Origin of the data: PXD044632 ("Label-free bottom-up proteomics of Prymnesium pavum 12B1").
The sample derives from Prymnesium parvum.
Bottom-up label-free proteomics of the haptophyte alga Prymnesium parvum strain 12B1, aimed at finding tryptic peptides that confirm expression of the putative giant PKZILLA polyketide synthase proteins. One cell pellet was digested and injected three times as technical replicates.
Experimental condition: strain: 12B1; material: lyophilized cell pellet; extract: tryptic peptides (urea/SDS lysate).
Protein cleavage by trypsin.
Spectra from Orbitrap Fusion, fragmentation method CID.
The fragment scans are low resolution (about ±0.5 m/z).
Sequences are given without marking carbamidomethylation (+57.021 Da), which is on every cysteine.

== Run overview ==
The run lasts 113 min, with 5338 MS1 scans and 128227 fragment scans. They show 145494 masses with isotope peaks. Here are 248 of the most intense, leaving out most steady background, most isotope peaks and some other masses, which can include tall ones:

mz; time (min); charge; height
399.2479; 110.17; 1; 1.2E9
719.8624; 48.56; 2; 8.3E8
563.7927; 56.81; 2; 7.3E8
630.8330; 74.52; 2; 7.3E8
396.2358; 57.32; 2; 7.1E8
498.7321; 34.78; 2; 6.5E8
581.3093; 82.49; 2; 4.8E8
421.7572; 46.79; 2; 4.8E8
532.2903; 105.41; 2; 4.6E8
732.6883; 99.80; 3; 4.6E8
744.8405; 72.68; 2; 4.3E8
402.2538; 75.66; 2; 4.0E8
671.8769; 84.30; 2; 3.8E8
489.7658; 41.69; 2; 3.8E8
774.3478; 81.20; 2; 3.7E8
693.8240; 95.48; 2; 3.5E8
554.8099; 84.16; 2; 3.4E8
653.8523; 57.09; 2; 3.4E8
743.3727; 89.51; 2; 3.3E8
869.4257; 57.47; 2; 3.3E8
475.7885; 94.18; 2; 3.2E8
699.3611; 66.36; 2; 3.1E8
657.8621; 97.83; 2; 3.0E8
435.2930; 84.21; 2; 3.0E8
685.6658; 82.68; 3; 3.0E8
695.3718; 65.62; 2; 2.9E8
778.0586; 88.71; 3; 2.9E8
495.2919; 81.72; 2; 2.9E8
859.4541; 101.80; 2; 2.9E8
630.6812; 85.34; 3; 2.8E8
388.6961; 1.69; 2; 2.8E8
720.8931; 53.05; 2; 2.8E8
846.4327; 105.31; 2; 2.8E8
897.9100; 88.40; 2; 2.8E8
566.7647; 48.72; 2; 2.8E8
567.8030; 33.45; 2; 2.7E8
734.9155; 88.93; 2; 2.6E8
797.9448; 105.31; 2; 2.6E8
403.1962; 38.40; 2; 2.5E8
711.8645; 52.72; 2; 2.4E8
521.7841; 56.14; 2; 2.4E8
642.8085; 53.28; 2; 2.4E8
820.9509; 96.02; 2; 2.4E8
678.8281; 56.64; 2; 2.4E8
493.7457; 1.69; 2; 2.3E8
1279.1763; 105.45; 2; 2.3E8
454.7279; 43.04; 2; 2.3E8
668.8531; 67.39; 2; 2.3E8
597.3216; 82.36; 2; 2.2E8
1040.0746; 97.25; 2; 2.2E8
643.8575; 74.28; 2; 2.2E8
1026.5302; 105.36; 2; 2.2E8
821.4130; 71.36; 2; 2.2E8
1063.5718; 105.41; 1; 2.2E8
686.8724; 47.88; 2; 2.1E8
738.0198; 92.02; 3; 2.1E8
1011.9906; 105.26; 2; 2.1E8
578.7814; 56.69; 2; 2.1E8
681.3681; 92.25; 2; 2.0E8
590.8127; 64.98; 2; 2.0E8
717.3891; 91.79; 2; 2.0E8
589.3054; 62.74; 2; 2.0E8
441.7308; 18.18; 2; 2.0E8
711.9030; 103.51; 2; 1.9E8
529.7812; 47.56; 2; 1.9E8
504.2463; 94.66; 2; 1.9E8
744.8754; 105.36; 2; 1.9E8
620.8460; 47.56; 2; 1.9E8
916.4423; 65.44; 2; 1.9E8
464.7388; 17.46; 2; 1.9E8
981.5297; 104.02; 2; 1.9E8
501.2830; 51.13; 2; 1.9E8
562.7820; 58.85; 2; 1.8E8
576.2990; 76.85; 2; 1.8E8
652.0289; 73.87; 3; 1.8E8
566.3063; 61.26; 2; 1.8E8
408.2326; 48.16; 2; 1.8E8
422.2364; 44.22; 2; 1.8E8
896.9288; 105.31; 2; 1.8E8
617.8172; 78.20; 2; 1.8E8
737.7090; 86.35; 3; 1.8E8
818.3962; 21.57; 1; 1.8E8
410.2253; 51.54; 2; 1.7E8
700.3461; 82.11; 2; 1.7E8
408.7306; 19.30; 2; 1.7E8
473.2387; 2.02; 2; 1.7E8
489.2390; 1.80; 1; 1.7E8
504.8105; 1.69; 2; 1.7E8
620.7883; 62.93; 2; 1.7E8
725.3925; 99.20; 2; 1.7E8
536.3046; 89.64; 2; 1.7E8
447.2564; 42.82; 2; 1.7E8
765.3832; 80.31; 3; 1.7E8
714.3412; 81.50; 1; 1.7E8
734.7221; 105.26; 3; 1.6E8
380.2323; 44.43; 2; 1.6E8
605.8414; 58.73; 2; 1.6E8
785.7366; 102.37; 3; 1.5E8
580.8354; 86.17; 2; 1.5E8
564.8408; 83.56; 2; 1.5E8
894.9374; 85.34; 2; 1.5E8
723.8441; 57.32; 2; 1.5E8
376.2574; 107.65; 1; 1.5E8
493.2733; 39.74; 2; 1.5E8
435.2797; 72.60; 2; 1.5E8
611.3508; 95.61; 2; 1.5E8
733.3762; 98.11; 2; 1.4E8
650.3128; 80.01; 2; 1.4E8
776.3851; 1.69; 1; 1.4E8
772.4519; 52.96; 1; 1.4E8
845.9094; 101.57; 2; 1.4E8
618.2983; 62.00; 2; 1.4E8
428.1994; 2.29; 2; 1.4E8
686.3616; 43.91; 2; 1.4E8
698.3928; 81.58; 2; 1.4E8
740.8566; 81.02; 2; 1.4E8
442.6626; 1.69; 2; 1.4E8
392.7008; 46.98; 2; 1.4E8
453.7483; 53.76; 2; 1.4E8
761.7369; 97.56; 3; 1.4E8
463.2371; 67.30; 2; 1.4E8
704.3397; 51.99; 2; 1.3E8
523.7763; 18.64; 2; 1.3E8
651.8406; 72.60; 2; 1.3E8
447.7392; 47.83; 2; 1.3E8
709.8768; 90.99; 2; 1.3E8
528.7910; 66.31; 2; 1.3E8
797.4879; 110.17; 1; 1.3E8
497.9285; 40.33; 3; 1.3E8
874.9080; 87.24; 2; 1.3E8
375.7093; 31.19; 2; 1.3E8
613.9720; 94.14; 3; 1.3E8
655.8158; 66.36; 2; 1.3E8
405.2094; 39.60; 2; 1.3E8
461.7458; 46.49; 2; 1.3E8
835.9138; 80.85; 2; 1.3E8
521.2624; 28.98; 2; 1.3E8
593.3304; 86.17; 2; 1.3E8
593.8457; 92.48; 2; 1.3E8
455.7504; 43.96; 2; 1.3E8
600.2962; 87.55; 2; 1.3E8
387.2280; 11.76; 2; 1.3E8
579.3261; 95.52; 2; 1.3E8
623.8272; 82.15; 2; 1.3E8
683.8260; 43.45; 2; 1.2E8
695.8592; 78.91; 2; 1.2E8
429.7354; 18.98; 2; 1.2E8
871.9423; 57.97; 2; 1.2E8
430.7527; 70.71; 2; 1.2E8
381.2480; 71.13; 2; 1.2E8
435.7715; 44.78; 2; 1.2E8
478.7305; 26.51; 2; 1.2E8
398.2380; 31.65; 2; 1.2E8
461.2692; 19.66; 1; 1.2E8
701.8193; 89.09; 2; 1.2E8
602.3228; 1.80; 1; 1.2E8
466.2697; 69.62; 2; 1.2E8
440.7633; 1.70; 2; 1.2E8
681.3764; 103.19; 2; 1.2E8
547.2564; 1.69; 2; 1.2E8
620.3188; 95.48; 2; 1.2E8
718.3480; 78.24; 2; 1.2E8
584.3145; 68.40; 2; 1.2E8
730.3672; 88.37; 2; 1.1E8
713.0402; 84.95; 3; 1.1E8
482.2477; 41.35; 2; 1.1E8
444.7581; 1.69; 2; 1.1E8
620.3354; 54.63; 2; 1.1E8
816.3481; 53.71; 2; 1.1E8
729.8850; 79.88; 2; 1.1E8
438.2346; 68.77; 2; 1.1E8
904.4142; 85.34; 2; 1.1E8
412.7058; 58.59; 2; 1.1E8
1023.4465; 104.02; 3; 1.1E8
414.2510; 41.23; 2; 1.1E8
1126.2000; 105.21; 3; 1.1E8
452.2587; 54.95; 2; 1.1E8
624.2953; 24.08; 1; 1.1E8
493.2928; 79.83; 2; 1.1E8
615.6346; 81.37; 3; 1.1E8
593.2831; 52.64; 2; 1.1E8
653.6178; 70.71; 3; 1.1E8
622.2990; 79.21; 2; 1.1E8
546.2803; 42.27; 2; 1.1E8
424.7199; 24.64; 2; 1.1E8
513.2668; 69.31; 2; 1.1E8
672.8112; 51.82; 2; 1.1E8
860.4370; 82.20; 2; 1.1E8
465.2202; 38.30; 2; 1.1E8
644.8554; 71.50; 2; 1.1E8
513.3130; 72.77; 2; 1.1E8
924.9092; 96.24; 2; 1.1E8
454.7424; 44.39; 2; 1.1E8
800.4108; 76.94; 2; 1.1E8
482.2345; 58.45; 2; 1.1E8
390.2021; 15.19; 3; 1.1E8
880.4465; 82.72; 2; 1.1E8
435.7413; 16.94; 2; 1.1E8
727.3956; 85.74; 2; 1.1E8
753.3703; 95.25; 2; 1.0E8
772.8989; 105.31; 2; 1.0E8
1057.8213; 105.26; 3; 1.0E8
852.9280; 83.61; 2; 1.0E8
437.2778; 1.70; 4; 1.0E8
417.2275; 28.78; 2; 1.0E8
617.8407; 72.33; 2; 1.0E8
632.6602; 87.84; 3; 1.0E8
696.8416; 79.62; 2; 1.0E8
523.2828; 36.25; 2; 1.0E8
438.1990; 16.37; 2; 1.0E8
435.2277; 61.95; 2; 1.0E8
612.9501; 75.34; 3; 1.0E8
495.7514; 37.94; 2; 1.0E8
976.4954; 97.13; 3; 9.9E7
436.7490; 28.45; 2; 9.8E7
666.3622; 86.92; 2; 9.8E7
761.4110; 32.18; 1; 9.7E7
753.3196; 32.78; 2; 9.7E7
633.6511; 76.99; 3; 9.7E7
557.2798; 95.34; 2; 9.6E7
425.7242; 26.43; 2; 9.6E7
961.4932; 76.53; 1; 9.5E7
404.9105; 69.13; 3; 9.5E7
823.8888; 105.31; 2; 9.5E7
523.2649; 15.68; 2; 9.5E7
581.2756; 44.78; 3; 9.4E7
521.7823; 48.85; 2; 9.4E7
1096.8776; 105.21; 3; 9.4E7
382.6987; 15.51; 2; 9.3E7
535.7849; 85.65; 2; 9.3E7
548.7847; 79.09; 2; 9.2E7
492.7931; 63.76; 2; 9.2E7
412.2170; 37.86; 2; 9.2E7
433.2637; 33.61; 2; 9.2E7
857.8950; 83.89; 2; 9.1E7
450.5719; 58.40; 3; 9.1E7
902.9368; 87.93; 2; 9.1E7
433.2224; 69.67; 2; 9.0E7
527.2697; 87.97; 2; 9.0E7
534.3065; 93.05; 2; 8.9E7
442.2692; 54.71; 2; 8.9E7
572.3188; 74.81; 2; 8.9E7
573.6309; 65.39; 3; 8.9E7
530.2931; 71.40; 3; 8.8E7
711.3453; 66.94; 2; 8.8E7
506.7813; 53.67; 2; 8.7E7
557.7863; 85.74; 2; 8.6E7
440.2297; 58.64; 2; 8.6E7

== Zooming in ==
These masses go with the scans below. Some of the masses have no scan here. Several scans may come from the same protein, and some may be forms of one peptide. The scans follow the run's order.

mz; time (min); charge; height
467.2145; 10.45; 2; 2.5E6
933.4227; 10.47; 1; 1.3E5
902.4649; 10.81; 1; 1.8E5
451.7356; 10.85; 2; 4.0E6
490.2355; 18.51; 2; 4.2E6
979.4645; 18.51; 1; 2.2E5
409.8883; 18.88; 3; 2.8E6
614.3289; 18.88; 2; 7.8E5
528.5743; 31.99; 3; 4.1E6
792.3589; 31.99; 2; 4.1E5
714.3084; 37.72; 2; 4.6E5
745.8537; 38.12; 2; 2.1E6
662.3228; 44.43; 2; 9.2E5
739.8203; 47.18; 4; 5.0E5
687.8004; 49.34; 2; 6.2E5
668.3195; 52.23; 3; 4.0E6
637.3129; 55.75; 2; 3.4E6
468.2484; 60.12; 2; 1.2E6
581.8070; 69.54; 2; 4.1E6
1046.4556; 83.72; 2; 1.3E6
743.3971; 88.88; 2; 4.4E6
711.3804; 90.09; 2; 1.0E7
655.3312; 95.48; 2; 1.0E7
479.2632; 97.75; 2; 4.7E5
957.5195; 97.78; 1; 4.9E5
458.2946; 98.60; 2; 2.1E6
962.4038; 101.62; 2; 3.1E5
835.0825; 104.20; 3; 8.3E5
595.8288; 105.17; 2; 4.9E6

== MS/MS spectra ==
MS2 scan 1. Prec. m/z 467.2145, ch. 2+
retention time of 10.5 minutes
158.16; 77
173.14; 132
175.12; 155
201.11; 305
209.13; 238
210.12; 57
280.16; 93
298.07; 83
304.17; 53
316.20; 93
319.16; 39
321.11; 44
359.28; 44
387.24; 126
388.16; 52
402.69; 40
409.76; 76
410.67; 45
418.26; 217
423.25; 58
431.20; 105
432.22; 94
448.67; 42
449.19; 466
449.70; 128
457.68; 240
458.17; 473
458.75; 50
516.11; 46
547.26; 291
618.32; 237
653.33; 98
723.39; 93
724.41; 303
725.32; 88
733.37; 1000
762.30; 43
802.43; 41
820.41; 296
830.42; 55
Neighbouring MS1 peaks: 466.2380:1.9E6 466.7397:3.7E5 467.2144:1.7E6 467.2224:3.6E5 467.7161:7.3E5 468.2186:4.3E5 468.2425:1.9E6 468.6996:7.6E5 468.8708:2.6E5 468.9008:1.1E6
Explained peaks: 175.12 is y1; 304.17 is y2; 418.26 is y3; 547.26 is y4; 618.32 is y5; 733.37 is y6; 820.41 is y7; 201.11 is b2; 316.20 is b3; 387.24 is b4; 158.16 is y1-NH3; 802.43 is y7-H2O; 298.07 is b3-H2O; 173.14 is a2; 359.28 is a4; 458.17 is prec-H2O²⁺
Leading candidate: LSDAENER (very high)
From: Uncharacterized protein (AB1Y20_003908, A0AB34J558)

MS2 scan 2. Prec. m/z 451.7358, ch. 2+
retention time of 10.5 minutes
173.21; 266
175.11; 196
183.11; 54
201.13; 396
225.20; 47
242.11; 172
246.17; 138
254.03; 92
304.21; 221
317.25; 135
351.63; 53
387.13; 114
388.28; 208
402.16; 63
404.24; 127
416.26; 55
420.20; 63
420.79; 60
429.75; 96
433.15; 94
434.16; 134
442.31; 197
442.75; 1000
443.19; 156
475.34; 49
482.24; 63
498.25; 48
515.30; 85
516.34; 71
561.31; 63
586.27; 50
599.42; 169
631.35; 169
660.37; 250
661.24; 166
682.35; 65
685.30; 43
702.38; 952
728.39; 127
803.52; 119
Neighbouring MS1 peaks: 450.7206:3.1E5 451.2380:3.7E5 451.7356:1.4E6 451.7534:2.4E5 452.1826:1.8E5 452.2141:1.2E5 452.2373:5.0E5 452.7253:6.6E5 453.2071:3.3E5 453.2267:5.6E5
Explained peaks: 175.11 is y1; 246.17 is y2; 317.25 is y3; 388.28 is y4; 631.35 is y6; 702.38 is y7; 351.63 is y7²⁺; 803.52 is y8; 402.16 is y8²⁺; 201.13 is b2; 387.13 is b4; 515.30 is b5; 586.27 is b6; 728.39 is b8; 685.30 is y7-NH3; 183.11 is b2-H2O; 498.25 is b5-NH3; 173.21 is a2; 442.75 is prec-H2O²⁺
Leading candidate: VTADQAAAR (very high)
From: Uncharacterized protein (AB1Y20_003908, A0AB34J558)

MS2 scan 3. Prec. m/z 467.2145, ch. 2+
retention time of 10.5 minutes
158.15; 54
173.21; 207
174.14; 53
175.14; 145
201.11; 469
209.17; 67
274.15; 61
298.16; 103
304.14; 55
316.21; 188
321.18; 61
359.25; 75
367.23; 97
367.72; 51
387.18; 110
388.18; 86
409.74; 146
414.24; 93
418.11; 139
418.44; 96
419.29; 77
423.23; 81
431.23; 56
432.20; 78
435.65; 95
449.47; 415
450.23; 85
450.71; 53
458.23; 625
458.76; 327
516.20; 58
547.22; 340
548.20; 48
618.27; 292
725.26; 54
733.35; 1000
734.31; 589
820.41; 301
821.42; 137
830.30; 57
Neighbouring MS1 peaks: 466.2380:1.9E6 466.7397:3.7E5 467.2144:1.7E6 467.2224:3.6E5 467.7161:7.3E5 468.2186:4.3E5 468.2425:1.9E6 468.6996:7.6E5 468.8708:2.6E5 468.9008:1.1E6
The same precursor as scan 1 and at about the same time. Recurring here: scan 1's b4, y1, y2, y3, y4, y5, y6 and y7.
Explained peaks: 175.14 is y1; 304.14 is y2; 418.11 is y3; 547.22 is y4; 274.15 is y4²⁺; 618.27 is y5; 733.35 is y6; 367.23 is y6²⁺; 820.41 is y7; 201.11 is b2; 316.21 is b3; 387.18 is b4; 516.20 is b5; 158.15 is y1-NH3; 298.16 is b3-H2O; 173.21 is a2; 359.25 is a4; 458.23 is prec-H2O²⁺; 548.20 is y4 iso1; 734.31 is y6 iso1; 821.42 is y7 iso1
Leading candidate: LSDAENER (very high)
From: Uncharacterized protein (AB1Y20_003908, A0AB34J558)

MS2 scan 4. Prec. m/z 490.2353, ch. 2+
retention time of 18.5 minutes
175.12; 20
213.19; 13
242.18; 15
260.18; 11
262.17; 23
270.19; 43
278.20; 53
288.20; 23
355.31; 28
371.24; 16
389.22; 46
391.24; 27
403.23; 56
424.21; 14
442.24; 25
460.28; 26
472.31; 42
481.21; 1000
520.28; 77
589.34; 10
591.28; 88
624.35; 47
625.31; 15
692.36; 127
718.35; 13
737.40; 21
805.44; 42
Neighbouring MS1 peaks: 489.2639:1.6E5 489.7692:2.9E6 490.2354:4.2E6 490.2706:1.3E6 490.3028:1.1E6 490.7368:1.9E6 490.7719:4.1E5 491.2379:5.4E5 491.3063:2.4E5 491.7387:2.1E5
Explained peaks: 262.17 is y2; 391.24 is y3; 520.28 is y4; 591.28 is y5; 692.36 is y6; 403.23 is y7²⁺; 288.20 is b3; 389.22 is b4; 460.28 is b5; 589.34 is b6; 718.35 is b7; 270.19 is b3-H2O; 371.24 is b4-H2O; 442.24 is b5-H2O; 260.18 is a3; 481.21 is prec-H2O²⁺
Leading candidate: SSLTAEESR (very high)
From: Uncharacterized protein (AB1Y20_003908, A0AB34J558)

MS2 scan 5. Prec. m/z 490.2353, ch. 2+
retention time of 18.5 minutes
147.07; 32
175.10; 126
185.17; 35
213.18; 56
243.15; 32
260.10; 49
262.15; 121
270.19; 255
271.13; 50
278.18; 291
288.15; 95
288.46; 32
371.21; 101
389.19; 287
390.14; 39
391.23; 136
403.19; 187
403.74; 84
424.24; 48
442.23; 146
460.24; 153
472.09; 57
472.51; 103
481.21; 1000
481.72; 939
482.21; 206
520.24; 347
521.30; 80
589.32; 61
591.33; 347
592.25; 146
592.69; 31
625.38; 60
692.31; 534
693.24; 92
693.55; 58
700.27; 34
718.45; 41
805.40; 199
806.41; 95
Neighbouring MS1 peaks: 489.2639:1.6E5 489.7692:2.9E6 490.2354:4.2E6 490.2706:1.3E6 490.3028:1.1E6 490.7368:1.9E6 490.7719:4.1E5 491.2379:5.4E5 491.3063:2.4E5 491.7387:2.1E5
Same precursor as scan 4 and at about the same time. Shared peaks include scan 4's b6, b7, y2, y3, y4, y5, y6 and y7²⁺.
Explained peaks: 262.15 is y2; 391.23 is y3; 520.24 is y4; 591.33 is y5; 692.31 is y6; 403.19 is y7²⁺; 288.15 is b3; 389.19 is b4; 460.24 is b5; 589.32 is b6; 718.45 is b7; 270.19 is b3-H2O; 371.21 is b4-H2O; 442.23 is b5-H2O; 700.27 is b7-H2O; 147.07 is a2; 260.10 is a3; 175.10 is b2 or y1; 805.40 is y7 or b8; 481.21 is prec-H2O²⁺; 390.14 is b4 iso1; 521.30 is y4 iso1; 592.25 is y5 iso1; 693.24 is y6 iso1
Leading candidate: SSLTAEESR (very high)
From: Uncharacterized protein (AB1Y20_003908, A0AB34J558)

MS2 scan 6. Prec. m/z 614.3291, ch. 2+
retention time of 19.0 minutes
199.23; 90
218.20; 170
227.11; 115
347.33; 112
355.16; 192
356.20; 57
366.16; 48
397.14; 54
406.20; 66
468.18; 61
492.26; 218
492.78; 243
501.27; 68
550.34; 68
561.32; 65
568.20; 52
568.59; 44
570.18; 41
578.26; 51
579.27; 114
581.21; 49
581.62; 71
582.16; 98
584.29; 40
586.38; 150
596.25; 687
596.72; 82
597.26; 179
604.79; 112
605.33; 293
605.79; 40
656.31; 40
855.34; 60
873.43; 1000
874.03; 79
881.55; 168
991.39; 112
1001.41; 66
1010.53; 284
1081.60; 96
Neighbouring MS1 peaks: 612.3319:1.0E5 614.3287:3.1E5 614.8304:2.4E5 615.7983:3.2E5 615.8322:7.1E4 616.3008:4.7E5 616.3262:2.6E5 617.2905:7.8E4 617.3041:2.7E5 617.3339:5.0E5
Explained peaks: 218.20 is y2; 347.33 is y3; 873.43 is y8; 1001.41 is y9; 227.11 is b2; 355.16 is b3; 881.55 is b8; 1010.53 is b9; 1081.60 is b10; 492.26 is y9-H2O²⁺; 199.23 is a2; 605.33 is prec-H2O²⁺; 356.20 is b3 iso1
Leading candidate: LLQPEKGDEAK (very high)
From: Uncharacterized protein (AB1Y20_003908, A0AB34J558)

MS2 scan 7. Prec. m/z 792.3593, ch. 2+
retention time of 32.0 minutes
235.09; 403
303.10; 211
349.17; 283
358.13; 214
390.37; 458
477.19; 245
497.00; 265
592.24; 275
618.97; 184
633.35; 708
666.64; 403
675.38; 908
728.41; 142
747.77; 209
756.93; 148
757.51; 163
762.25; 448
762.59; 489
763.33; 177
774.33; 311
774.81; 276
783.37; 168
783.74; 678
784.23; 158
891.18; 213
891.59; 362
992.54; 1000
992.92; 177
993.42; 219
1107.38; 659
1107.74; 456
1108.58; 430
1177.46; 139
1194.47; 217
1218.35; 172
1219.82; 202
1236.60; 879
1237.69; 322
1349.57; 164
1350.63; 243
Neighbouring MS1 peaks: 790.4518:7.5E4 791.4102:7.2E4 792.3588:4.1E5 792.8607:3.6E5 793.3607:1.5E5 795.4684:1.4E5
Explained peaks: 303.10 is y2; 390.37 is y3; 633.35 is y5; 762.59 is y6; 891.59 is y7; 992.54 is y8; 497.00 is y8²⁺; 1107.38 is y9; 1236.60 is y10; 618.97 is y10²⁺; 1349.57 is y11; 756.93 is y12²⁺; 235.09 is b2; 477.19 is b4; 592.24 is b5; 1194.47 is b10; 1177.46 is b10-NH3; 675.38 is y11²⁺ or b6-H2O; 783.74 is prec-H2O²⁺; 1237.69 is y10 iso1
Leading candidate: AYLEDTEENESKR (very high)
From: Uncharacterized protein (AB1Y20_003908, A0AB34J558)

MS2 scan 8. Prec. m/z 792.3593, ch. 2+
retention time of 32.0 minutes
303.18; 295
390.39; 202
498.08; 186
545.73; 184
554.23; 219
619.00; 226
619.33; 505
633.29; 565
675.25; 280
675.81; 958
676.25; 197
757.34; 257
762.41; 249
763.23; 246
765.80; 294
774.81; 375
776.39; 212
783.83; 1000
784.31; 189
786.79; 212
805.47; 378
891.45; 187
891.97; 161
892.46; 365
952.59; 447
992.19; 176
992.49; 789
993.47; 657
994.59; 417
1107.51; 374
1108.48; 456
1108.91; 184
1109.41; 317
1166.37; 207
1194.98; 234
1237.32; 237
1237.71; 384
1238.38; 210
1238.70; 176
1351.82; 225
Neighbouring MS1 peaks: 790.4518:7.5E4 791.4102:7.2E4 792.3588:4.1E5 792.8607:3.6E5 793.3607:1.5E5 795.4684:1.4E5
The same precursor as scan 7 and at about the same time. Recurring here: that scan's y3, y5, y6, y7, y8, y9, y10²⁺ and y12²⁺.
Explained peaks: 303.18 is y2; 390.39 is y3; 633.29 is y5; 762.41 is y6; 891.45 is y7; 992.49 is y8; 1107.51 is y9; 554.23 is y9²⁺; 619.00 is y10²⁺; 675.81 is y11²⁺; 757.34 is y12²⁺; 783.83 is prec-H2O²⁺
Leading candidate: AYLEDTEENESKR (very high)
From: Uncharacterized protein (AB1Y20_003908, A0AB34J558)

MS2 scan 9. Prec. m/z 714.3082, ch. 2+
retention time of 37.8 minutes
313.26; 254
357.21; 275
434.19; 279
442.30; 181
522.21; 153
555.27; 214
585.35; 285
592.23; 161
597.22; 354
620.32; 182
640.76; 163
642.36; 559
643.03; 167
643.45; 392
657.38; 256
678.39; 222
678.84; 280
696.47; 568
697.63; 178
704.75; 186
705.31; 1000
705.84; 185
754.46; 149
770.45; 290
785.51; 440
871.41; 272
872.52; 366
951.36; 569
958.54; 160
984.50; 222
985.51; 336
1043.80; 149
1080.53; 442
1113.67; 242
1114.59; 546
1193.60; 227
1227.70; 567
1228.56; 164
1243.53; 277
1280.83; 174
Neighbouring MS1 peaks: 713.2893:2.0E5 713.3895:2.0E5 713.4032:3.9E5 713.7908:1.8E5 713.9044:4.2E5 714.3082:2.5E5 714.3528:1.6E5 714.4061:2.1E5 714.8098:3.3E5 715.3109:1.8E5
Compared with scan 7, the neutral mass is about 156.10 Da lighter. The peaks in common include scan 7's b5. Shifted by that mass, divided by the ion's charge: scan 7's y9 to 951.36 (y8 here), y10 to 1080.53 (y9 here), y11 to 1193.60 (y10 here), y12²⁺ to 678.84 (y11²⁺ here).
Explained peaks: 951.36 is y8; 1080.53 is y9; 1193.60 is y10; 597.22 is y10²⁺; 678.84 is y11²⁺; 592.23 is b5; 705.31 is prec-H2O²⁺
Leading candidate: AYLEDTEENESK (high)
From: Uncharacterized protein (AB1Y20_003908, A0AB34J558)

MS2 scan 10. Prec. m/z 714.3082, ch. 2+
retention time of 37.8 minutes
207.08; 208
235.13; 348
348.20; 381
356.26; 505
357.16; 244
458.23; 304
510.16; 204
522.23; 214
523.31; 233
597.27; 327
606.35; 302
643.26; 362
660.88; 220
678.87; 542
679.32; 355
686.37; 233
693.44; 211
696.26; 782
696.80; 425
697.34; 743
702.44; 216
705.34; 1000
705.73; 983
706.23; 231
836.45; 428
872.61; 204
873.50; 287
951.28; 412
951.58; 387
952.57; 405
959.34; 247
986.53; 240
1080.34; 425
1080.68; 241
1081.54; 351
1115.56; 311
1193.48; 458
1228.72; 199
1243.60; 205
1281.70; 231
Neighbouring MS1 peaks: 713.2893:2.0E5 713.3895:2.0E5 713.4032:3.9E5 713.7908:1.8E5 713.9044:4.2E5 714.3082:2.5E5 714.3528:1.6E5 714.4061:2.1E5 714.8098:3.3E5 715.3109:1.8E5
The same precursor as scan 9 and at about the same time. Recurring here: scan 9's y8, y9, y10, y10²⁺ and y11²⁺.
Explained peaks: 606.35 is y5; 836.45 is y7; 951.28 is y8; 1080.34 is y9; 1193.48 is y10; 597.27 is y10²⁺; 678.87 is y11²⁺; 235.13 is b2; 348.20 is b3; 693.44 is b6; 1281.70 is b11; 207.08 is a2; 705.34 is prec-H2O²⁺
Leading candidate: AYLEDTEENESK (very high)
From: Uncharacterized protein (AB1Y20_003908, A0AB34J558)

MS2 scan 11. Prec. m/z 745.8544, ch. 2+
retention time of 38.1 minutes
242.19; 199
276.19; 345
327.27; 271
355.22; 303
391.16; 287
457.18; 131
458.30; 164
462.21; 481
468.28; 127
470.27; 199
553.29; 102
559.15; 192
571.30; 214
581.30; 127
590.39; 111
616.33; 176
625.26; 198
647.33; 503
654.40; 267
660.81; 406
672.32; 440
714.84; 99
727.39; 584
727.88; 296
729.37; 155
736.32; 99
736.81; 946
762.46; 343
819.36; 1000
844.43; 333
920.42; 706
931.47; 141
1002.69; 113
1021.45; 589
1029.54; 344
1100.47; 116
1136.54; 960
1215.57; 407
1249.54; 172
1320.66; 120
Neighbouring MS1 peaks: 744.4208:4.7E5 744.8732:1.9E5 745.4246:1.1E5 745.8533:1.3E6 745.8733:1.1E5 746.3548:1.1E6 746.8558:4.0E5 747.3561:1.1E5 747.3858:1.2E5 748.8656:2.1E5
Explained peaks: 276.19 is y2; 391.16 is y3; 462.21 is y4; 590.39 is y5; 647.33 is y6; 762.46 is y7; 819.36 is y8; 920.42 is y9; 1021.45 is y10; 1136.54 is y11; 1249.54 is y12; 625.26 is y12²⁺; 1320.66 is y13; 660.81 is y13²⁺; 242.19 is b3; 355.22 is b4; 470.27 is b5; 571.30 is b6; 672.32 is b7; 729.37 is b8; 844.43 is b9; 1029.54 is b11; 1100.47 is b12; 1215.57 is b13; 616.33 is y12-H2O²⁺; 553.29 is b6-H2O; 654.40 is b7-H2O; 327.27 is a4; 736.81 is prec-H2O²⁺
Leading candidate: AVAIDTTGDGQADTR (very high)
From: EF-hand domain-containing protein (AB1Y20_012598, A0AB34ILX2)

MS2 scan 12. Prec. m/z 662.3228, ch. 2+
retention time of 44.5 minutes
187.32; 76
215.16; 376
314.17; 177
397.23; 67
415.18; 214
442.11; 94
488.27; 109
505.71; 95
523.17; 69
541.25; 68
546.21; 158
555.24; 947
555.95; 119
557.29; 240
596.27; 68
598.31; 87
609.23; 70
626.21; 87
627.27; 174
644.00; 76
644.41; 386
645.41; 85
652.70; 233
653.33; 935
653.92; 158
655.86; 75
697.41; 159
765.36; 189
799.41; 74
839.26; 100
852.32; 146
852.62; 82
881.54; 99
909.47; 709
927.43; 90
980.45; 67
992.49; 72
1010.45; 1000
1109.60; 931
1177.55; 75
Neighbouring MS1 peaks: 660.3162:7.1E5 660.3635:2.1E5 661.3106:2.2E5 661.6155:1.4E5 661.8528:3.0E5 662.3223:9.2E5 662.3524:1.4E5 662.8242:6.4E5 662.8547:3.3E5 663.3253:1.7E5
Explained peaks: 765.36 is y6; 852.32 is y7; 909.47 is y8; 1010.45 is y9; 505.71 is y9²⁺; 1109.60 is y10; 555.24 is y10²⁺; 215.16 is b2; 314.17 is b3; 415.18 is b4; 1177.55 is b11; 992.49 is y9-H2O; 397.23 is b4-H2O; 541.25 is b6-H2O; 187.32 is a2; 653.33 is prec-H2O²⁺
Leading candidate: TIVTGSCDETLK (very high)
From: Uncharacterized protein (AB1Y20_020642, A0AB34JXG5)

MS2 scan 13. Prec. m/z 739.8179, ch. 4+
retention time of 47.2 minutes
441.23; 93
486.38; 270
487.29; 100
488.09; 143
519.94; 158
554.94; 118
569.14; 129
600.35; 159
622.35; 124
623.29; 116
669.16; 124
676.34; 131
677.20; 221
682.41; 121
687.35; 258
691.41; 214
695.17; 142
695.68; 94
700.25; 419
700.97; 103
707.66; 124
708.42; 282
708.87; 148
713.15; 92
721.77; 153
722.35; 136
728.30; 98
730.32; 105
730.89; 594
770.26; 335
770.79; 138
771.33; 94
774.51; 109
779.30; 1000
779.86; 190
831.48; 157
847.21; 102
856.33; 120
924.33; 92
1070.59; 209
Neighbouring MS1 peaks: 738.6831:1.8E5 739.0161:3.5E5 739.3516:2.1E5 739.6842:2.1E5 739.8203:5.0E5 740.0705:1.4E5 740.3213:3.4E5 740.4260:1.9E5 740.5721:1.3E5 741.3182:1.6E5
Explained peaks: none
Leading candidate: no reliable match

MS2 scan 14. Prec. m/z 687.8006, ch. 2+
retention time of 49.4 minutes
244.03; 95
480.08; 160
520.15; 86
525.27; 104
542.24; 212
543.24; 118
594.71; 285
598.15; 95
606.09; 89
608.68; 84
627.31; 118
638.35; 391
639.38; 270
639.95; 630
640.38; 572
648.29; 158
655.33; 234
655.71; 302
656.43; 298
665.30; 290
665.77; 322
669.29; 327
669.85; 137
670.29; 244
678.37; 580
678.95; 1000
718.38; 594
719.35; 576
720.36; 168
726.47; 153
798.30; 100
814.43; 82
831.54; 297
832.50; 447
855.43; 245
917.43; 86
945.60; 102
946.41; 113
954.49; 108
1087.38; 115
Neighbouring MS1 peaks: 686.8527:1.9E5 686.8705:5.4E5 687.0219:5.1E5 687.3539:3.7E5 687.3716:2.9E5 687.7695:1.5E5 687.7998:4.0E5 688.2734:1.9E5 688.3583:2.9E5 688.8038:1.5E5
Explained peaks: 598.15 is y4; 726.47 is y5; 855.43 is y6; 954.49 is y7; 594.71 is y9²⁺; 638.35 is y10²⁺; 520.15 is b5; 678.95 is prec-H2O²⁺
Leading candidate: VSSM[Oxidation]VEQM[Oxidation]FER (very high)
From: Uncharacterized protein (AB1Y20_003908, A0AB34J558)

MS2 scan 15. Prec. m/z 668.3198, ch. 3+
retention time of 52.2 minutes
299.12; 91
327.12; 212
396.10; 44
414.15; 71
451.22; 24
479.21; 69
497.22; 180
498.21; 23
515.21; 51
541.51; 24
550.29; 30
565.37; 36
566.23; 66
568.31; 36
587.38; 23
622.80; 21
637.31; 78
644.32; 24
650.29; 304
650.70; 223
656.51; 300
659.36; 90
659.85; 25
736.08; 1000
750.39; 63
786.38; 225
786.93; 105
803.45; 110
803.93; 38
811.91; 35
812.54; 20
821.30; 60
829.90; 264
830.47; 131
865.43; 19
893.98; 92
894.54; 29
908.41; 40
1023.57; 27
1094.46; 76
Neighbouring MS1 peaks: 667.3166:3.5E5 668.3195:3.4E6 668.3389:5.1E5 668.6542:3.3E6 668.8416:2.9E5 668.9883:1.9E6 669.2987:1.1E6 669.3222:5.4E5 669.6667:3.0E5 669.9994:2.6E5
Explained peaks: 587.38 is y5; 565.37 is y10²⁺; 622.80 is y11²⁺; 736.08 is y13²⁺; 786.38 is y14²⁺; 829.90 is y15²⁺; 893.98 is y17²⁺; 566.23 is b11²⁺; 327.12 is b4-H2O; 414.15 is b5-H2O; 515.21 is b6-H2O
Leading candidate: ESGASTPEDEKGDLNINVK (very high)
From: Uncharacterized protein (AB1Y20_003908, A0AB34J558)

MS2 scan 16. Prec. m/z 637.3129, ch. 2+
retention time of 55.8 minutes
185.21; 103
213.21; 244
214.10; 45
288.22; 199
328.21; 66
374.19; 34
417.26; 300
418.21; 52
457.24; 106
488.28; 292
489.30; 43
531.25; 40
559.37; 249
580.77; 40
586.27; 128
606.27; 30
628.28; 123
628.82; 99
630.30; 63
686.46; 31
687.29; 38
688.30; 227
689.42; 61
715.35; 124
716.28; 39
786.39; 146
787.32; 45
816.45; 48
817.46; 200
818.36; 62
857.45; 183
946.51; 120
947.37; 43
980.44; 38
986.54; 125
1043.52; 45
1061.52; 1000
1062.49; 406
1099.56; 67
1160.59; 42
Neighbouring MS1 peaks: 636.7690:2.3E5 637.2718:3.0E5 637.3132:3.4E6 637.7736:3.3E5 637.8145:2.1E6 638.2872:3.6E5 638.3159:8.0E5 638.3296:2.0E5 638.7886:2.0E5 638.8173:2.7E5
Explained peaks: 288.22 is y2; 417.26 is y3; 488.28 is y4; 559.37 is y5; 688.30 is y6; 817.46 is y7; 946.51 is y8; 1061.52 is y9; 531.25 is y9²⁺; 1160.59 is y10; 580.77 is y10²⁺; 213.21 is b2; 328.21 is b3; 457.24 is b4; 586.27 is b5; 715.35 is b6; 786.39 is b7; 857.45 is b8; 986.54 is b9; 1099.56 is b10; 1043.52 is y9-H2O; 185.21 is a2; 687.29 is a6; 628.28 is prec-H2O²⁺; 418.21 is y3 iso1; 489.30 is y4 iso1; 689.42 is y6 iso1; 716.28 is b6 iso1; 787.32 is b7 iso1; 818.36 is y7 iso1; 947.37 is y8 iso1; 1062.49 is y9 iso1
Leading candidate: IVDEEEAAELR (very high)
From: Uncharacterized protein (AB1Y20_003908, A0AB34J558)

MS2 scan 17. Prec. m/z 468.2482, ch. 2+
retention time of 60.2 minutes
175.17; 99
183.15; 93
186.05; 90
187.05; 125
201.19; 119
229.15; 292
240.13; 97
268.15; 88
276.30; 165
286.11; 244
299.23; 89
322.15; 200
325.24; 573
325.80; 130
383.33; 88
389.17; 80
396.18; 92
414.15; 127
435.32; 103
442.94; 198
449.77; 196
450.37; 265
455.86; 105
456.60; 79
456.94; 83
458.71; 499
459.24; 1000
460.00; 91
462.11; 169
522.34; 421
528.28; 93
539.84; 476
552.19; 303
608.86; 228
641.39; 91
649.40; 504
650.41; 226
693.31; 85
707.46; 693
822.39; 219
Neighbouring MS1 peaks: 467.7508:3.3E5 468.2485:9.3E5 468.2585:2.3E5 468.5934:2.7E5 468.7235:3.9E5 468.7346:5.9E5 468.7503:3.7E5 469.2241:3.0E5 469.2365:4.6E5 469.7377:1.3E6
Explained peaks: 175.17 is y1; 322.15 is y2; 435.32 is y3; 522.34 is y4; 650.41 is y5; 325.80 is y5²⁺; 707.46 is y6; 822.39 is y7; 229.15 is b2; 286.11 is b3; 414.15 is b4; 268.15 is b3-H2O; 396.18 is b4-H2O; 201.19 is a2; 459.24 is prec-H2O²⁺
Leading candidate: IDGQSIFR (very high)
From: Transmembrane protein 231 (AB1Y20_014269, A0AB34IGA4)

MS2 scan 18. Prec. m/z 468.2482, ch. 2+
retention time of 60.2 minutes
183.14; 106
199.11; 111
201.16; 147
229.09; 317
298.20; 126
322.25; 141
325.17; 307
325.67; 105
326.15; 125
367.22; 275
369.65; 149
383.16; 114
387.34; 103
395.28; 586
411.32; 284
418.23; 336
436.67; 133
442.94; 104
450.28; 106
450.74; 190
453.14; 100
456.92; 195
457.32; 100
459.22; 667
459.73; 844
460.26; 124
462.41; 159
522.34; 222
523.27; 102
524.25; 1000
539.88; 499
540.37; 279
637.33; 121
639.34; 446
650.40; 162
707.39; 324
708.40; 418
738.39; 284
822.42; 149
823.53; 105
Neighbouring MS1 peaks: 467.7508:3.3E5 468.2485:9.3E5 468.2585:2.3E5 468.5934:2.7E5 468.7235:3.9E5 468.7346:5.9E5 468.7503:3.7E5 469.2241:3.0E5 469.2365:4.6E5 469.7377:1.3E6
The same precursor as scan 17 and at about the same time. The peaks in common include scan 17's b2, y2, y4, y5, y5²⁺, y6 and y7.
Explained peaks: 322.25 is y2; 522.34 is y4; 650.40 is y5; 325.67 is y5²⁺; 707.39 is y6; 822.42 is y7; 229.09 is b2; 418.23 is y3-NH3; 201.16 is a2; 459.73 is prec-H2O²⁺; 523.27 is y4 iso1
Leading candidate: IDGQSIFR (very high)
From: Transmembrane protein 231 (AB1Y20_014269, A0AB34IGA4)

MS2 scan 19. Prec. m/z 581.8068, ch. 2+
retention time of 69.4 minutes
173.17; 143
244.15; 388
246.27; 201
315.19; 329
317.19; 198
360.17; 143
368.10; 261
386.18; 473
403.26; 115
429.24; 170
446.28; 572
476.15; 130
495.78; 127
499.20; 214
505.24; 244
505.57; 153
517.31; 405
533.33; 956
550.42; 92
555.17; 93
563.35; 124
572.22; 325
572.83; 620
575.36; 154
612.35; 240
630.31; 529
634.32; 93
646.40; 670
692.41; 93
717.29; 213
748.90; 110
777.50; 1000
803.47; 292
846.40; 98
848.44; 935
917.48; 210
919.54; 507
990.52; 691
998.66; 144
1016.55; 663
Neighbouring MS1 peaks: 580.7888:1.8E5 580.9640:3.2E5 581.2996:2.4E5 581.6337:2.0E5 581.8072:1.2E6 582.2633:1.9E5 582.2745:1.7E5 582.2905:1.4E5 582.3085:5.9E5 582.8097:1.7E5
Explained peaks: 246.27 is y2; 317.19 is y3; 446.28 is y4; 533.33 is y5; 646.40 is y6; 777.50 is y7; 848.44 is y8; 919.54 is y9; 990.52 is y10; 495.78 is y10²⁺; 173.17 is b2; 244.15 is b3; 315.19 is b4; 386.18 is b5; 517.31 is b6; 630.31 is b7; 717.29 is b8; 846.40 is b9; 917.48 is b10; 1016.55 is b11; 429.24 is y4-NH3; 368.10 is b5-H2O; 499.20 is b6-H2O; 612.35 is b7-H2O; 572.83 is prec-H2O²⁺
Leading candidate: TAAAAMLSEAVK (very high)
From: Uncharacterized protein (AB1Y20_003908, A0AB34J558)

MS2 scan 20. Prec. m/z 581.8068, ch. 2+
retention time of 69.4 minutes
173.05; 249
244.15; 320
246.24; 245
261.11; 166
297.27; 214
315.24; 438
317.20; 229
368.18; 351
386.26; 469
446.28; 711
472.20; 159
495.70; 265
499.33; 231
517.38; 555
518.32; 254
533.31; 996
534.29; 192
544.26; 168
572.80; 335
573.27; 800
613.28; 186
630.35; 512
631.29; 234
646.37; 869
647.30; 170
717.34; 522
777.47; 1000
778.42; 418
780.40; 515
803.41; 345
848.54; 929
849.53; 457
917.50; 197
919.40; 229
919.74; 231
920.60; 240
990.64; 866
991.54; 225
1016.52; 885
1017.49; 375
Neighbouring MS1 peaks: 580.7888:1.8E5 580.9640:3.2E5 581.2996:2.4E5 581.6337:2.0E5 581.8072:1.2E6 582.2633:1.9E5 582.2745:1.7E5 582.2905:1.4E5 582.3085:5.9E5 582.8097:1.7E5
Same precursor as scan 19 and at about the same time. Shared peaks include scan 19's y4, y5, y6, y7, y8, y9, y10 and y10²⁺.
Explained peaks: 246.24 is y2; 317.20 is y3; 446.28 is y4; 533.31 is y5; 646.37 is y6; 777.47 is y7; 848.54 is y8; 919.40 is y9; 990.64 is y10; 495.70 is y10²⁺; 173.05 is b2; 244.15 is b3; 315.24 is b4; 386.26 is b5; 517.38 is b6; 630.35 is b7; 717.34 is b8; 917.50 is b10; 1016.52 is b11; 297.27 is b4-H2O; 368.18 is b5-H2O; 499.33 is b6-H2O; 572.80 is prec-H2O²⁺; 518.32 is b6 iso1; 534.29 is y5 iso1; 631.29 is b7 iso1; 647.30 is y6 iso1; 778.42 is y7 iso1; 849.53 is y8 iso1; 991.54 is y10 iso1; 1017.49 is b11 iso1
Leading candidate: TAAAAMLSEAVK (very high)
From: Uncharacterized protein (AB1Y20_003908, A0AB34J558)

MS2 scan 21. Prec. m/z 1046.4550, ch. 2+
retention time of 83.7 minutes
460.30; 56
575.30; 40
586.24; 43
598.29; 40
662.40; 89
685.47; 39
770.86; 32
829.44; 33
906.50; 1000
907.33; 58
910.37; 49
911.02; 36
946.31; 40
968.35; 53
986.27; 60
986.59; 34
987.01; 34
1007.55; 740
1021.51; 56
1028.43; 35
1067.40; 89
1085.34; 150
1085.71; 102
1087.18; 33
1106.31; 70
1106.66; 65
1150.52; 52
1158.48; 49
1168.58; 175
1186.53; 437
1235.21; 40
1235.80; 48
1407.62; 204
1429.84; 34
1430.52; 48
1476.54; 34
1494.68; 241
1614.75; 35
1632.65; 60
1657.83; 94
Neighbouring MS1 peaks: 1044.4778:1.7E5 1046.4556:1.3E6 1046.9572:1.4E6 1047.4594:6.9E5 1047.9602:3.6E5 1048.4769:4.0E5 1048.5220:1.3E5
Explained peaks: 460.30 is y4; 575.30 is y5; 662.40 is y6; 906.50 is y8; 1007.55 is y9; 1106.66 is y10; 1235.80 is y11; 1407.62 is y13; 1494.68 is y14; 1657.83 is y15; 911.02 is y16²⁺; 598.29 is b5; 685.47 is b6; 986.27 is b9; 1085.34 is b10; 1186.53 is b11; 1430.52 is b13; 1632.65 is b15; 968.35 is b9-H2O; 1067.40 is b10-H2O; 1168.58 is b11-H2O; 1614.75 is b15-H2O; 1158.48 is a11; 907.33 is y8 iso1
Leading candidate: AEAYYSGDEVTPFSDGEVR (very high)
From: Transmembrane protein 231 (AB1Y20_014269, A0AB34IGA4)

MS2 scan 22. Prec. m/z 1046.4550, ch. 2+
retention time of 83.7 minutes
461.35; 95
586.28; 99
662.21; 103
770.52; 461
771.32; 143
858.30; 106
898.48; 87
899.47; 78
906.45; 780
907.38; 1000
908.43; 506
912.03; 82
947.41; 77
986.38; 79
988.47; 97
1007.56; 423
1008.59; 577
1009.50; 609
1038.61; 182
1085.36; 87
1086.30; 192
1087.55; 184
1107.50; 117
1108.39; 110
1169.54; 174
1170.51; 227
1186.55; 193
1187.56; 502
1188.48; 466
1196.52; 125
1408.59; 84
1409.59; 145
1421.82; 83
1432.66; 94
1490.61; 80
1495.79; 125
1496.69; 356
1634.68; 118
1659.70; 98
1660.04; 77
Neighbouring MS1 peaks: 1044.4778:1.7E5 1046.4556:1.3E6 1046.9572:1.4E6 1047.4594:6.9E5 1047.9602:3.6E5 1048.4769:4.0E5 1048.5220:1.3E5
The same precursor as scan 21 and at about the same time. The peaks in common include scan 21's b9, b10, b11, y6, y8 and y9.
Explained peaks: 662.21 is y6; 906.45 is y8; 1007.56 is y9; 986.38 is b9; 1085.36 is b10; 1186.55 is b11
Leading candidate: AEAYYSGDEVTPFSDGEVR (low)
From: Transmembrane protein 231 (AB1Y20_014269, A0AB34IGA4), if the peptide is right

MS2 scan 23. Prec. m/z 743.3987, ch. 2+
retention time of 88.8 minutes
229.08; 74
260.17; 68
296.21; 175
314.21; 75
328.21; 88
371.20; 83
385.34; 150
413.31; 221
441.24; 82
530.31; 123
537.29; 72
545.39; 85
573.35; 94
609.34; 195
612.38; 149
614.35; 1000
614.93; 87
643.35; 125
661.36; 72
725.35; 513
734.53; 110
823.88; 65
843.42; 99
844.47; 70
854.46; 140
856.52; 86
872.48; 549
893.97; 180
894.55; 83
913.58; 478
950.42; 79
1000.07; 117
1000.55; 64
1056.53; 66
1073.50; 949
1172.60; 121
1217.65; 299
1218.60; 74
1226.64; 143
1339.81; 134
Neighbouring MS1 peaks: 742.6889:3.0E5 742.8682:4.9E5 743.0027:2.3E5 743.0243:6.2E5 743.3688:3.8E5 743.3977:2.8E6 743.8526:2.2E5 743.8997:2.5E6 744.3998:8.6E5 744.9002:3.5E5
Explained peaks: 260.17 is y2; 614.35 is y5; 856.52 is y7; 913.58 is y8; 1073.50 is y9; 537.29 is y9²⁺; 1172.60 is y10; 643.35 is y11²⁺; 314.21 is b3; 413.31 is b4; 573.35 is b5; 872.48 is b8; 1226.64 is b11; 1339.81 is b12; 371.20 is y3-H2O; 1056.53 is y9-NH3; 296.21 is b3-H2O; 612.38 is b6-H2O; 725.35 is b7-H2O; 854.46 is b8-H2O; 385.34 is a4; 545.39 is a5; 734.53 is prec-H2O²⁺
Leading candidate: LSLVCGLEPQEIK (very high)
From: Uncharacterized protein (AB1Y20_003908, A0AB34J558)

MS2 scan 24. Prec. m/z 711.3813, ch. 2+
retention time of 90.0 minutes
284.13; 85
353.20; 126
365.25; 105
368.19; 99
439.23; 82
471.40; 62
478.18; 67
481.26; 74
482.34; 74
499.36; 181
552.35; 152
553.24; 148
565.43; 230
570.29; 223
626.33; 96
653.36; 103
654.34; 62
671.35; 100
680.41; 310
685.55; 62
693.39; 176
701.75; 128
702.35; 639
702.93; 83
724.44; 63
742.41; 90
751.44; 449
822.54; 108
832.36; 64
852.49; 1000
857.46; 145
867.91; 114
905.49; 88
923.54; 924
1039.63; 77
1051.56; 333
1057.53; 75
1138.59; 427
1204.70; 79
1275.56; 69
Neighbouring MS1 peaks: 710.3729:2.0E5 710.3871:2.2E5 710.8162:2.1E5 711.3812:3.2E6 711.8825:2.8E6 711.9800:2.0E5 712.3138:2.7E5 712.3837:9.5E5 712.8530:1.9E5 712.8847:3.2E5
Explained peaks: 365.25 is y3; 478.18 is y4; 565.43 is y5; 680.41 is y6; 751.44 is y7; 852.49 is y8; 923.54 is y9; 1051.56 is y10; 1138.59 is y11; 626.33 is y12²⁺; 284.13 is b3; 499.36 is b5; 570.29 is b6; 671.35 is b7; 742.41 is b8; 857.46 is b9; 1057.53 is b11; 1204.70 is b12; 1275.56 is b13; 905.49 is y9-H2O; 353.20 is b4-H2O; 481.26 is b5-H2O; 482.34 is b5-NH3; 552.35 is b6-H2O; 653.36 is b7-H2O; 724.44 is b8-H2O; 1039.63 is b11-H2O; 471.40 is a5; 702.35 is prec-H2O²⁺
Leading candidate: LGLSQATADSLFAK (very high)
From: Uncharacterized protein (AB1Y20_003908, A0AB34J558)

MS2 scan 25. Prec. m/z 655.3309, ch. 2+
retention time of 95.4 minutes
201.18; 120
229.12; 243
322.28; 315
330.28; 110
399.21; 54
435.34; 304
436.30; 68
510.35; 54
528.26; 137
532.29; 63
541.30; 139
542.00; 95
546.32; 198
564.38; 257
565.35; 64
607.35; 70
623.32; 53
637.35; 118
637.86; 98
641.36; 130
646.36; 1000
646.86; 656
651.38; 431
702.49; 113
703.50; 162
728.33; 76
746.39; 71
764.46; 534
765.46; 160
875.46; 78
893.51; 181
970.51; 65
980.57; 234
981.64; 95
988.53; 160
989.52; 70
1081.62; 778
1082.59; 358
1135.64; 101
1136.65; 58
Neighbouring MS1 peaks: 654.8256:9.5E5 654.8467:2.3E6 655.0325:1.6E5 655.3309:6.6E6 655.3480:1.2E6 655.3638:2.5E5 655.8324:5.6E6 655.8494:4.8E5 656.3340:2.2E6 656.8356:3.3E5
Explained peaks: 322.28 is y2; 435.34 is y3; 564.38 is y4; 651.38 is y5; 764.46 is y6; 893.51 is y7; 980.57 is y8; 1081.62 is y9; 541.30 is y9²⁺; 229.12 is b2; 330.28 is b3; 546.32 is b5; 746.39 is b7; 875.46 is b8; 988.53 is b9; 1135.64 is b10; 532.29 is y9-H2O²⁺; 399.21 is b4-H2O; 528.26 is b5-H2O; 641.36 is b6-H2O; 728.33 is b7-H2O; 970.51 is b9-H2O; 201.18 is a2; 646.36 is prec-H2O²⁺; 436.30 is y3 iso1; 565.35 is y4 iso1; 765.46 is y6 iso1; 981.64 is y8 iso1; 989.52 is b9 iso1; 1082.59 is y9 iso1; 1136.65 is b10 iso1
Leading candidate: VETSELSELFR (very high)
From: Uncharacterized protein (AB1Y20_003908, A0AB34J558)

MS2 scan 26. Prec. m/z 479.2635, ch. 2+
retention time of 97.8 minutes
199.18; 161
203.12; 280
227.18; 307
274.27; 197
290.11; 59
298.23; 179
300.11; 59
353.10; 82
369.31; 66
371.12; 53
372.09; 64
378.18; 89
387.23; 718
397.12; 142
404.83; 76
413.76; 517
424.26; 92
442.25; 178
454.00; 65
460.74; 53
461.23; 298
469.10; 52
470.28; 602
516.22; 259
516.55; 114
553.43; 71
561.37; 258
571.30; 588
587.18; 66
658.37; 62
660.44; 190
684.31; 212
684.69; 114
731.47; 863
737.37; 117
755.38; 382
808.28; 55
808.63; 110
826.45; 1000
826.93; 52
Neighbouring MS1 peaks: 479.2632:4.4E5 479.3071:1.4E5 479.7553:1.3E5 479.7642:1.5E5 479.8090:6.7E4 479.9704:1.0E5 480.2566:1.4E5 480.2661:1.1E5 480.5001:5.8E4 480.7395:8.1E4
Explained peaks: 203.12 is y2; 274.27 is y3; 387.23 is y4; 516.22 is y5; 587.18 is y6; 658.37 is y7; 300.11 is b3; 371.12 is b4; 442.25 is b5; 571.30 is b6; 684.31 is b7; 755.38 is b8; 826.45 is b9; 369.31 is y4-H2O; 353.10 is b4-H2O; 424.26 is b5-H2O; 553.43 is b6-H2O; 737.37 is b8-H2O; 808.28 is b9-H2O; 470.28 is prec-H2O²⁺
Leading candidate: EAVAAEIAAL (very high)
From: Uncharacterized protein (AB1Y20_011275, A0AB34IP37)

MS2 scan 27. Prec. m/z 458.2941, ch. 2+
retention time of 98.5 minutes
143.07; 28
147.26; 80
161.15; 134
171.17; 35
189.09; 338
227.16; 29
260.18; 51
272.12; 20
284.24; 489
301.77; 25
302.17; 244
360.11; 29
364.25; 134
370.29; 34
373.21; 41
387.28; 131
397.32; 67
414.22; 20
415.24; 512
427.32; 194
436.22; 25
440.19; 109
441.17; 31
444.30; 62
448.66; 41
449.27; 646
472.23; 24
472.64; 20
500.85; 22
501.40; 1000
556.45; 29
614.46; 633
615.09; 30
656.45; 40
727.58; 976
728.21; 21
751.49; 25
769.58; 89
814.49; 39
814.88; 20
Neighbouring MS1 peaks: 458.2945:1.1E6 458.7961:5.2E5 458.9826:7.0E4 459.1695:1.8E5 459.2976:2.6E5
Explained peaks: 147.26 is y1; 260.18 is y2; 373.21 is y3; 501.40 is y5; 614.46 is y6; 727.58 is y7; 364.25 is y7²⁺; 814.49 is y8; 189.09 is b2; 302.17 is b3; 415.24 is b4; 472.23 is b5; 656.45 is b7; 769.58 is b8; 427.32 is y4-NH3; 171.17 is b2-H2O; 284.24 is b3-H2O; 397.32 is b4-H2O; 751.49 is b8-H2O; 161.15 is a2; 387.28 is a4; 449.27 is prec-H2O²⁺
Leading candidate: TSLLGALLK (very high)
From: Uncharacterized protein (AB1Y20_011275, A0AB34IP37)

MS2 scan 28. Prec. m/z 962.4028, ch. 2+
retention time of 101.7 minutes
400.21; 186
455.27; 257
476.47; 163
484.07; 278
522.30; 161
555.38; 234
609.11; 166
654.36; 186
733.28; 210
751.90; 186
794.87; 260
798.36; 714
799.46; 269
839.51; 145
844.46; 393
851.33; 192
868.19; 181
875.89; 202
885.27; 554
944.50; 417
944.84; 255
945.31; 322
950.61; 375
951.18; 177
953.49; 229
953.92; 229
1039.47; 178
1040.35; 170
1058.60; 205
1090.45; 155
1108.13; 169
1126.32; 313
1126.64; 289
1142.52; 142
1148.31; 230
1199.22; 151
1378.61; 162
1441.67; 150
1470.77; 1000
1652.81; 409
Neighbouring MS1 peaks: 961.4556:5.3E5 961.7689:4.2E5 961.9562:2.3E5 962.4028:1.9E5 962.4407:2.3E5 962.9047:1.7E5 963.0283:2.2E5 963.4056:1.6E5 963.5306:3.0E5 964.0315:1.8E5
Explained peaks: 522.30 is y4; 609.11 is y5; 851.33 is y7; 1039.47 is y9; 1126.32 is y10; 875.89 is y15²⁺; 484.07 is b3; 798.36 is b6; 885.27 is b7; 868.19 is b7-NH3; 953.49 is prec-H2O²⁺; 799.46 is b6 iso1
Leading candidate: [Acetyl]-MYFSNLSSTNQSEMDK (very high)
From: Transmembrane protein 231 (AB1Y20_014269, A0AB34IGA4)

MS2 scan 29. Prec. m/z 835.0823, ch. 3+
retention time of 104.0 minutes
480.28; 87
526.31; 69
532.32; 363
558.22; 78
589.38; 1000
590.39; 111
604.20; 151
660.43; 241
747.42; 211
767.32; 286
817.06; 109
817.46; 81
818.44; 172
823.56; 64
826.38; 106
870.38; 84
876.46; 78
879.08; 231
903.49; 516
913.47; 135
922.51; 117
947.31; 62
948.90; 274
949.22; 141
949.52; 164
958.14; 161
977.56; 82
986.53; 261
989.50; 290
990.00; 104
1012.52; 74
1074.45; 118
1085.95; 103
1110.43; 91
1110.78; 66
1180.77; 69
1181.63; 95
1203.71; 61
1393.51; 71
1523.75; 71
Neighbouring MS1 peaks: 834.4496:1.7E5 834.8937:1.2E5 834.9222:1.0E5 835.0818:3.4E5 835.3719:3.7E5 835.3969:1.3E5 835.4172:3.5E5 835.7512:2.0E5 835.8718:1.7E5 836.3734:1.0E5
Explained peaks: 532.32 is y4; 589.38 is y5; 660.43 is y6; 747.42 is y7; 818.44 is y8; 1110.43 is y10; 817.06 is y15²⁺; 989.50 is y18²⁺; 1074.45 is y20²⁺; 526.31 is b5; 604.20 is b11²⁺; 879.08 is b16²⁺; 922.51 is b17²⁺; 958.14 is b18²⁺; 986.53 is b19²⁺; 913.47 is b17-H2O²⁺; 948.90 is b18-H2O²⁺; 977.56 is b19-H2O²⁺; 870.38 is b16-NH3²⁺ or b16-H2O²⁺; 590.39 is y5 iso1
Leading candidate: ELLGISEEQAHSVYEASAGPIFR (very high)
From: Uncharacterized protein (AB1Y20_003908, A0AB34J558)

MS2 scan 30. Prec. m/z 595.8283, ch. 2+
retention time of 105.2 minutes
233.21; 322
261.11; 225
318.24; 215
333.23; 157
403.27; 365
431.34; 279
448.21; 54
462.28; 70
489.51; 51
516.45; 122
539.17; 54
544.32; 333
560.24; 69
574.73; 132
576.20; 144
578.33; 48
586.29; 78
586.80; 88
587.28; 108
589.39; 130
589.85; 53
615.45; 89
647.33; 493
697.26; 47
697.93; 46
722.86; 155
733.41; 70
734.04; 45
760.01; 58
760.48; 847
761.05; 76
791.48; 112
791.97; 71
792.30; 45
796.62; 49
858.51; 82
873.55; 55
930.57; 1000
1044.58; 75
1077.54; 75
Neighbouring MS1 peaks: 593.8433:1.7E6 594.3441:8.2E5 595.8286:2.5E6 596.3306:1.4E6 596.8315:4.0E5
Explained peaks: 333.23 is y2; 462.28 is y3; 576.20 is y4; 647.33 is y5; 760.48 is y6; 873.55 is y7; 930.57 is y8; 1077.54 is y9; 261.11 is b2; 318.24 is b3; 431.34 is b4; 544.32 is b5; 615.45 is b6; 858.51 is b8; 1044.58 is b9; 233.21 is a2; 403.27 is a4; 516.45 is a5; 586.80 is prec-H2O²⁺
Leading candidate: LFGILANEWK (very high)
From: Uncharacterized protein (AB1Y20_003908, A0AB34J558)

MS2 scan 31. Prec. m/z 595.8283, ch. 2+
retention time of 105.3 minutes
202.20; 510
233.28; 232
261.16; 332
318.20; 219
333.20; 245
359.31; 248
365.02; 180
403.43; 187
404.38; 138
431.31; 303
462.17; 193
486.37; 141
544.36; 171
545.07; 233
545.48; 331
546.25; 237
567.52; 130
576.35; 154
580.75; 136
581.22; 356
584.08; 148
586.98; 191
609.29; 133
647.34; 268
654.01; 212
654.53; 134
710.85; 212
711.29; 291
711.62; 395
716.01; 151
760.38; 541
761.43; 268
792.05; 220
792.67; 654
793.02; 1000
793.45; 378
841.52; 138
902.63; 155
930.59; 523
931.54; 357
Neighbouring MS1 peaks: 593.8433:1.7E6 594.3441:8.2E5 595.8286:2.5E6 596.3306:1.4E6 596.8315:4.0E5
Same precursor as scan 30 and at about the same time. Shared peaks include that scan's b4, b5, y2, y3, y4, y5, y6 and y8.
Explained peaks: 333.20 is y2; 462.17 is y3; 576.35 is y4; 647.34 is y5; 760.38 is y6; 930.59 is y8; 261.16 is b2; 318.20 is b3; 431.31 is b4; 544.36 is b5; 841.52 is b8-NH3; 233.28 is a2; 586.98 is prec-H2O²⁺; 761.43 is y6 iso1; 931.54 is y8 iso1
Leading candidate: LFGILANEWK (very high)
From: Uncharacterized protein (AB1Y20_003908, A0AB34J558)

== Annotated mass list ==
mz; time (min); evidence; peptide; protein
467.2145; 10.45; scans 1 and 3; LSDAENER; Uncharacterized protein (A0AB34J558)
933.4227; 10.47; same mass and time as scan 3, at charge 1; LSDAENER; Uncharacterized protein (A0AB34J558)
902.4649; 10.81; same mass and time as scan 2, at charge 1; VTADQAAAR; Uncharacterized protein (A0AB34J558)
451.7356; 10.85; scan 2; VTADQAAAR; Uncharacterized protein (A0AB34J558)
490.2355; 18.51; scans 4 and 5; SSLTAEESR; Uncharacterized protein (A0AB34J558)
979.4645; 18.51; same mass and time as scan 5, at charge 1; SSLTAEESR; Uncharacterized protein (A0AB34J558)
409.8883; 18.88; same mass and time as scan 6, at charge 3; LLQPEKGDEAK; Uncharacterized protein (A0AB34J558)
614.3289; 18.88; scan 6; LLQPEKGDEAK; Uncharacterized protein (A0AB34J558)
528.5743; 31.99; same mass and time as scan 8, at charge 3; AYLEDTEENESKR; Uncharacterized protein (A0AB34J558)
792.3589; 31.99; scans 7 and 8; AYLEDTEENESKR; Uncharacterized protein (A0AB34J558)
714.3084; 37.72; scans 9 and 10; AYLEDTEENESK; Uncharacterized protein (A0AB34J558)
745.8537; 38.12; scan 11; AVAIDTTGDGQADTR; EF-hand domain-containing protein (A0AB34ILX2)
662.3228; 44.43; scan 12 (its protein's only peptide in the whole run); TIVTGSCDETLK; Uncharacterized protein (A0AB34JXG5) (rests on one peptide)
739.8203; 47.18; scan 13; no label; -
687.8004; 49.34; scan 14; VSSM[Oxidation]VEQM[Oxidation]FER; Uncharacterized protein (A0AB34J558)
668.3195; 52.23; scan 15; ESGASTPEDEKGDLNINVK; Uncharacterized protein (A0AB34J558)
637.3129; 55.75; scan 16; IVDEEEAAELR; Uncharacterized protein (A0AB34J558)
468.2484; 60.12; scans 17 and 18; IDGQSIFR; Transmembrane protein 231 (A0AB34IGA4)
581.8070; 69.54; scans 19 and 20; TAAAAMLSEAVK; Uncharacterized protein (A0AB34J558)
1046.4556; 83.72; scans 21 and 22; AEAYYSGDEVTPFSDGEVR; Transmembrane protein 231 (A0AB34IGA4)
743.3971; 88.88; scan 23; LSLVCGLEPQEIK; Uncharacterized protein (A0AB34J558)
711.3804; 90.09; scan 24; LGLSQATADSLFAK; Uncharacterized protein (A0AB34J558)
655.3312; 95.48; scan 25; VETSELSELFR; Uncharacterized protein (A0AB34J558)
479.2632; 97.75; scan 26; EAVAAEIAAL; Uncharacterized protein (A0AB34IP37)
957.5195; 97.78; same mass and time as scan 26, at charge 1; EAVAAEIAAL; Uncharacterized protein (A0AB34IP37)
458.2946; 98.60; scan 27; TSLLGALLK; Uncharacterized protein (A0AB34IP37)
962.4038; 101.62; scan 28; [Acetyl]-MYFSNLSSTNQSEMDK; Transmembrane protein 231 (A0AB34IGA4)
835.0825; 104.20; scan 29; ELLGISEEQAHSVYEASAGPIFR; Uncharacterized protein (A0AB34J558)
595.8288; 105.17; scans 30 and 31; LFGILANEWK; Uncharacterized protein (A0AB34J558)

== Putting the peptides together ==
- Scans 1, 2, 3, 4, 5, 6, 7, 8, 9, 10, 14, 15, 16, 19, 20, 23, 24, 25, 29, 30 and 31: 15 peptides of Uncharacterized protein (AB1Y20_003908, A0AB34J558). These scans cover residues 185-195, 224-236, 268-277, 337-355, 433-444, 533-555, 609-619, 673-686, 707-715, 717-735, 805-817 and 875-894 of its 1054 residues.
- Scans 17, 18, 21 and 28: 3 peptides of Transmembrane protein 231 (AB1Y20_014269, A0AB34IGA4). These scans cover residues 1-16, 109-127 and 131-138 of its 297 residues. Scan 22 may belong here too.
- Scans 26 and 27: 2 peptides of Uncharacterized protein (AB1Y20_011275, A0AB34IP37). These scans cover residues 103-111 and 353-362 of its 362 residues.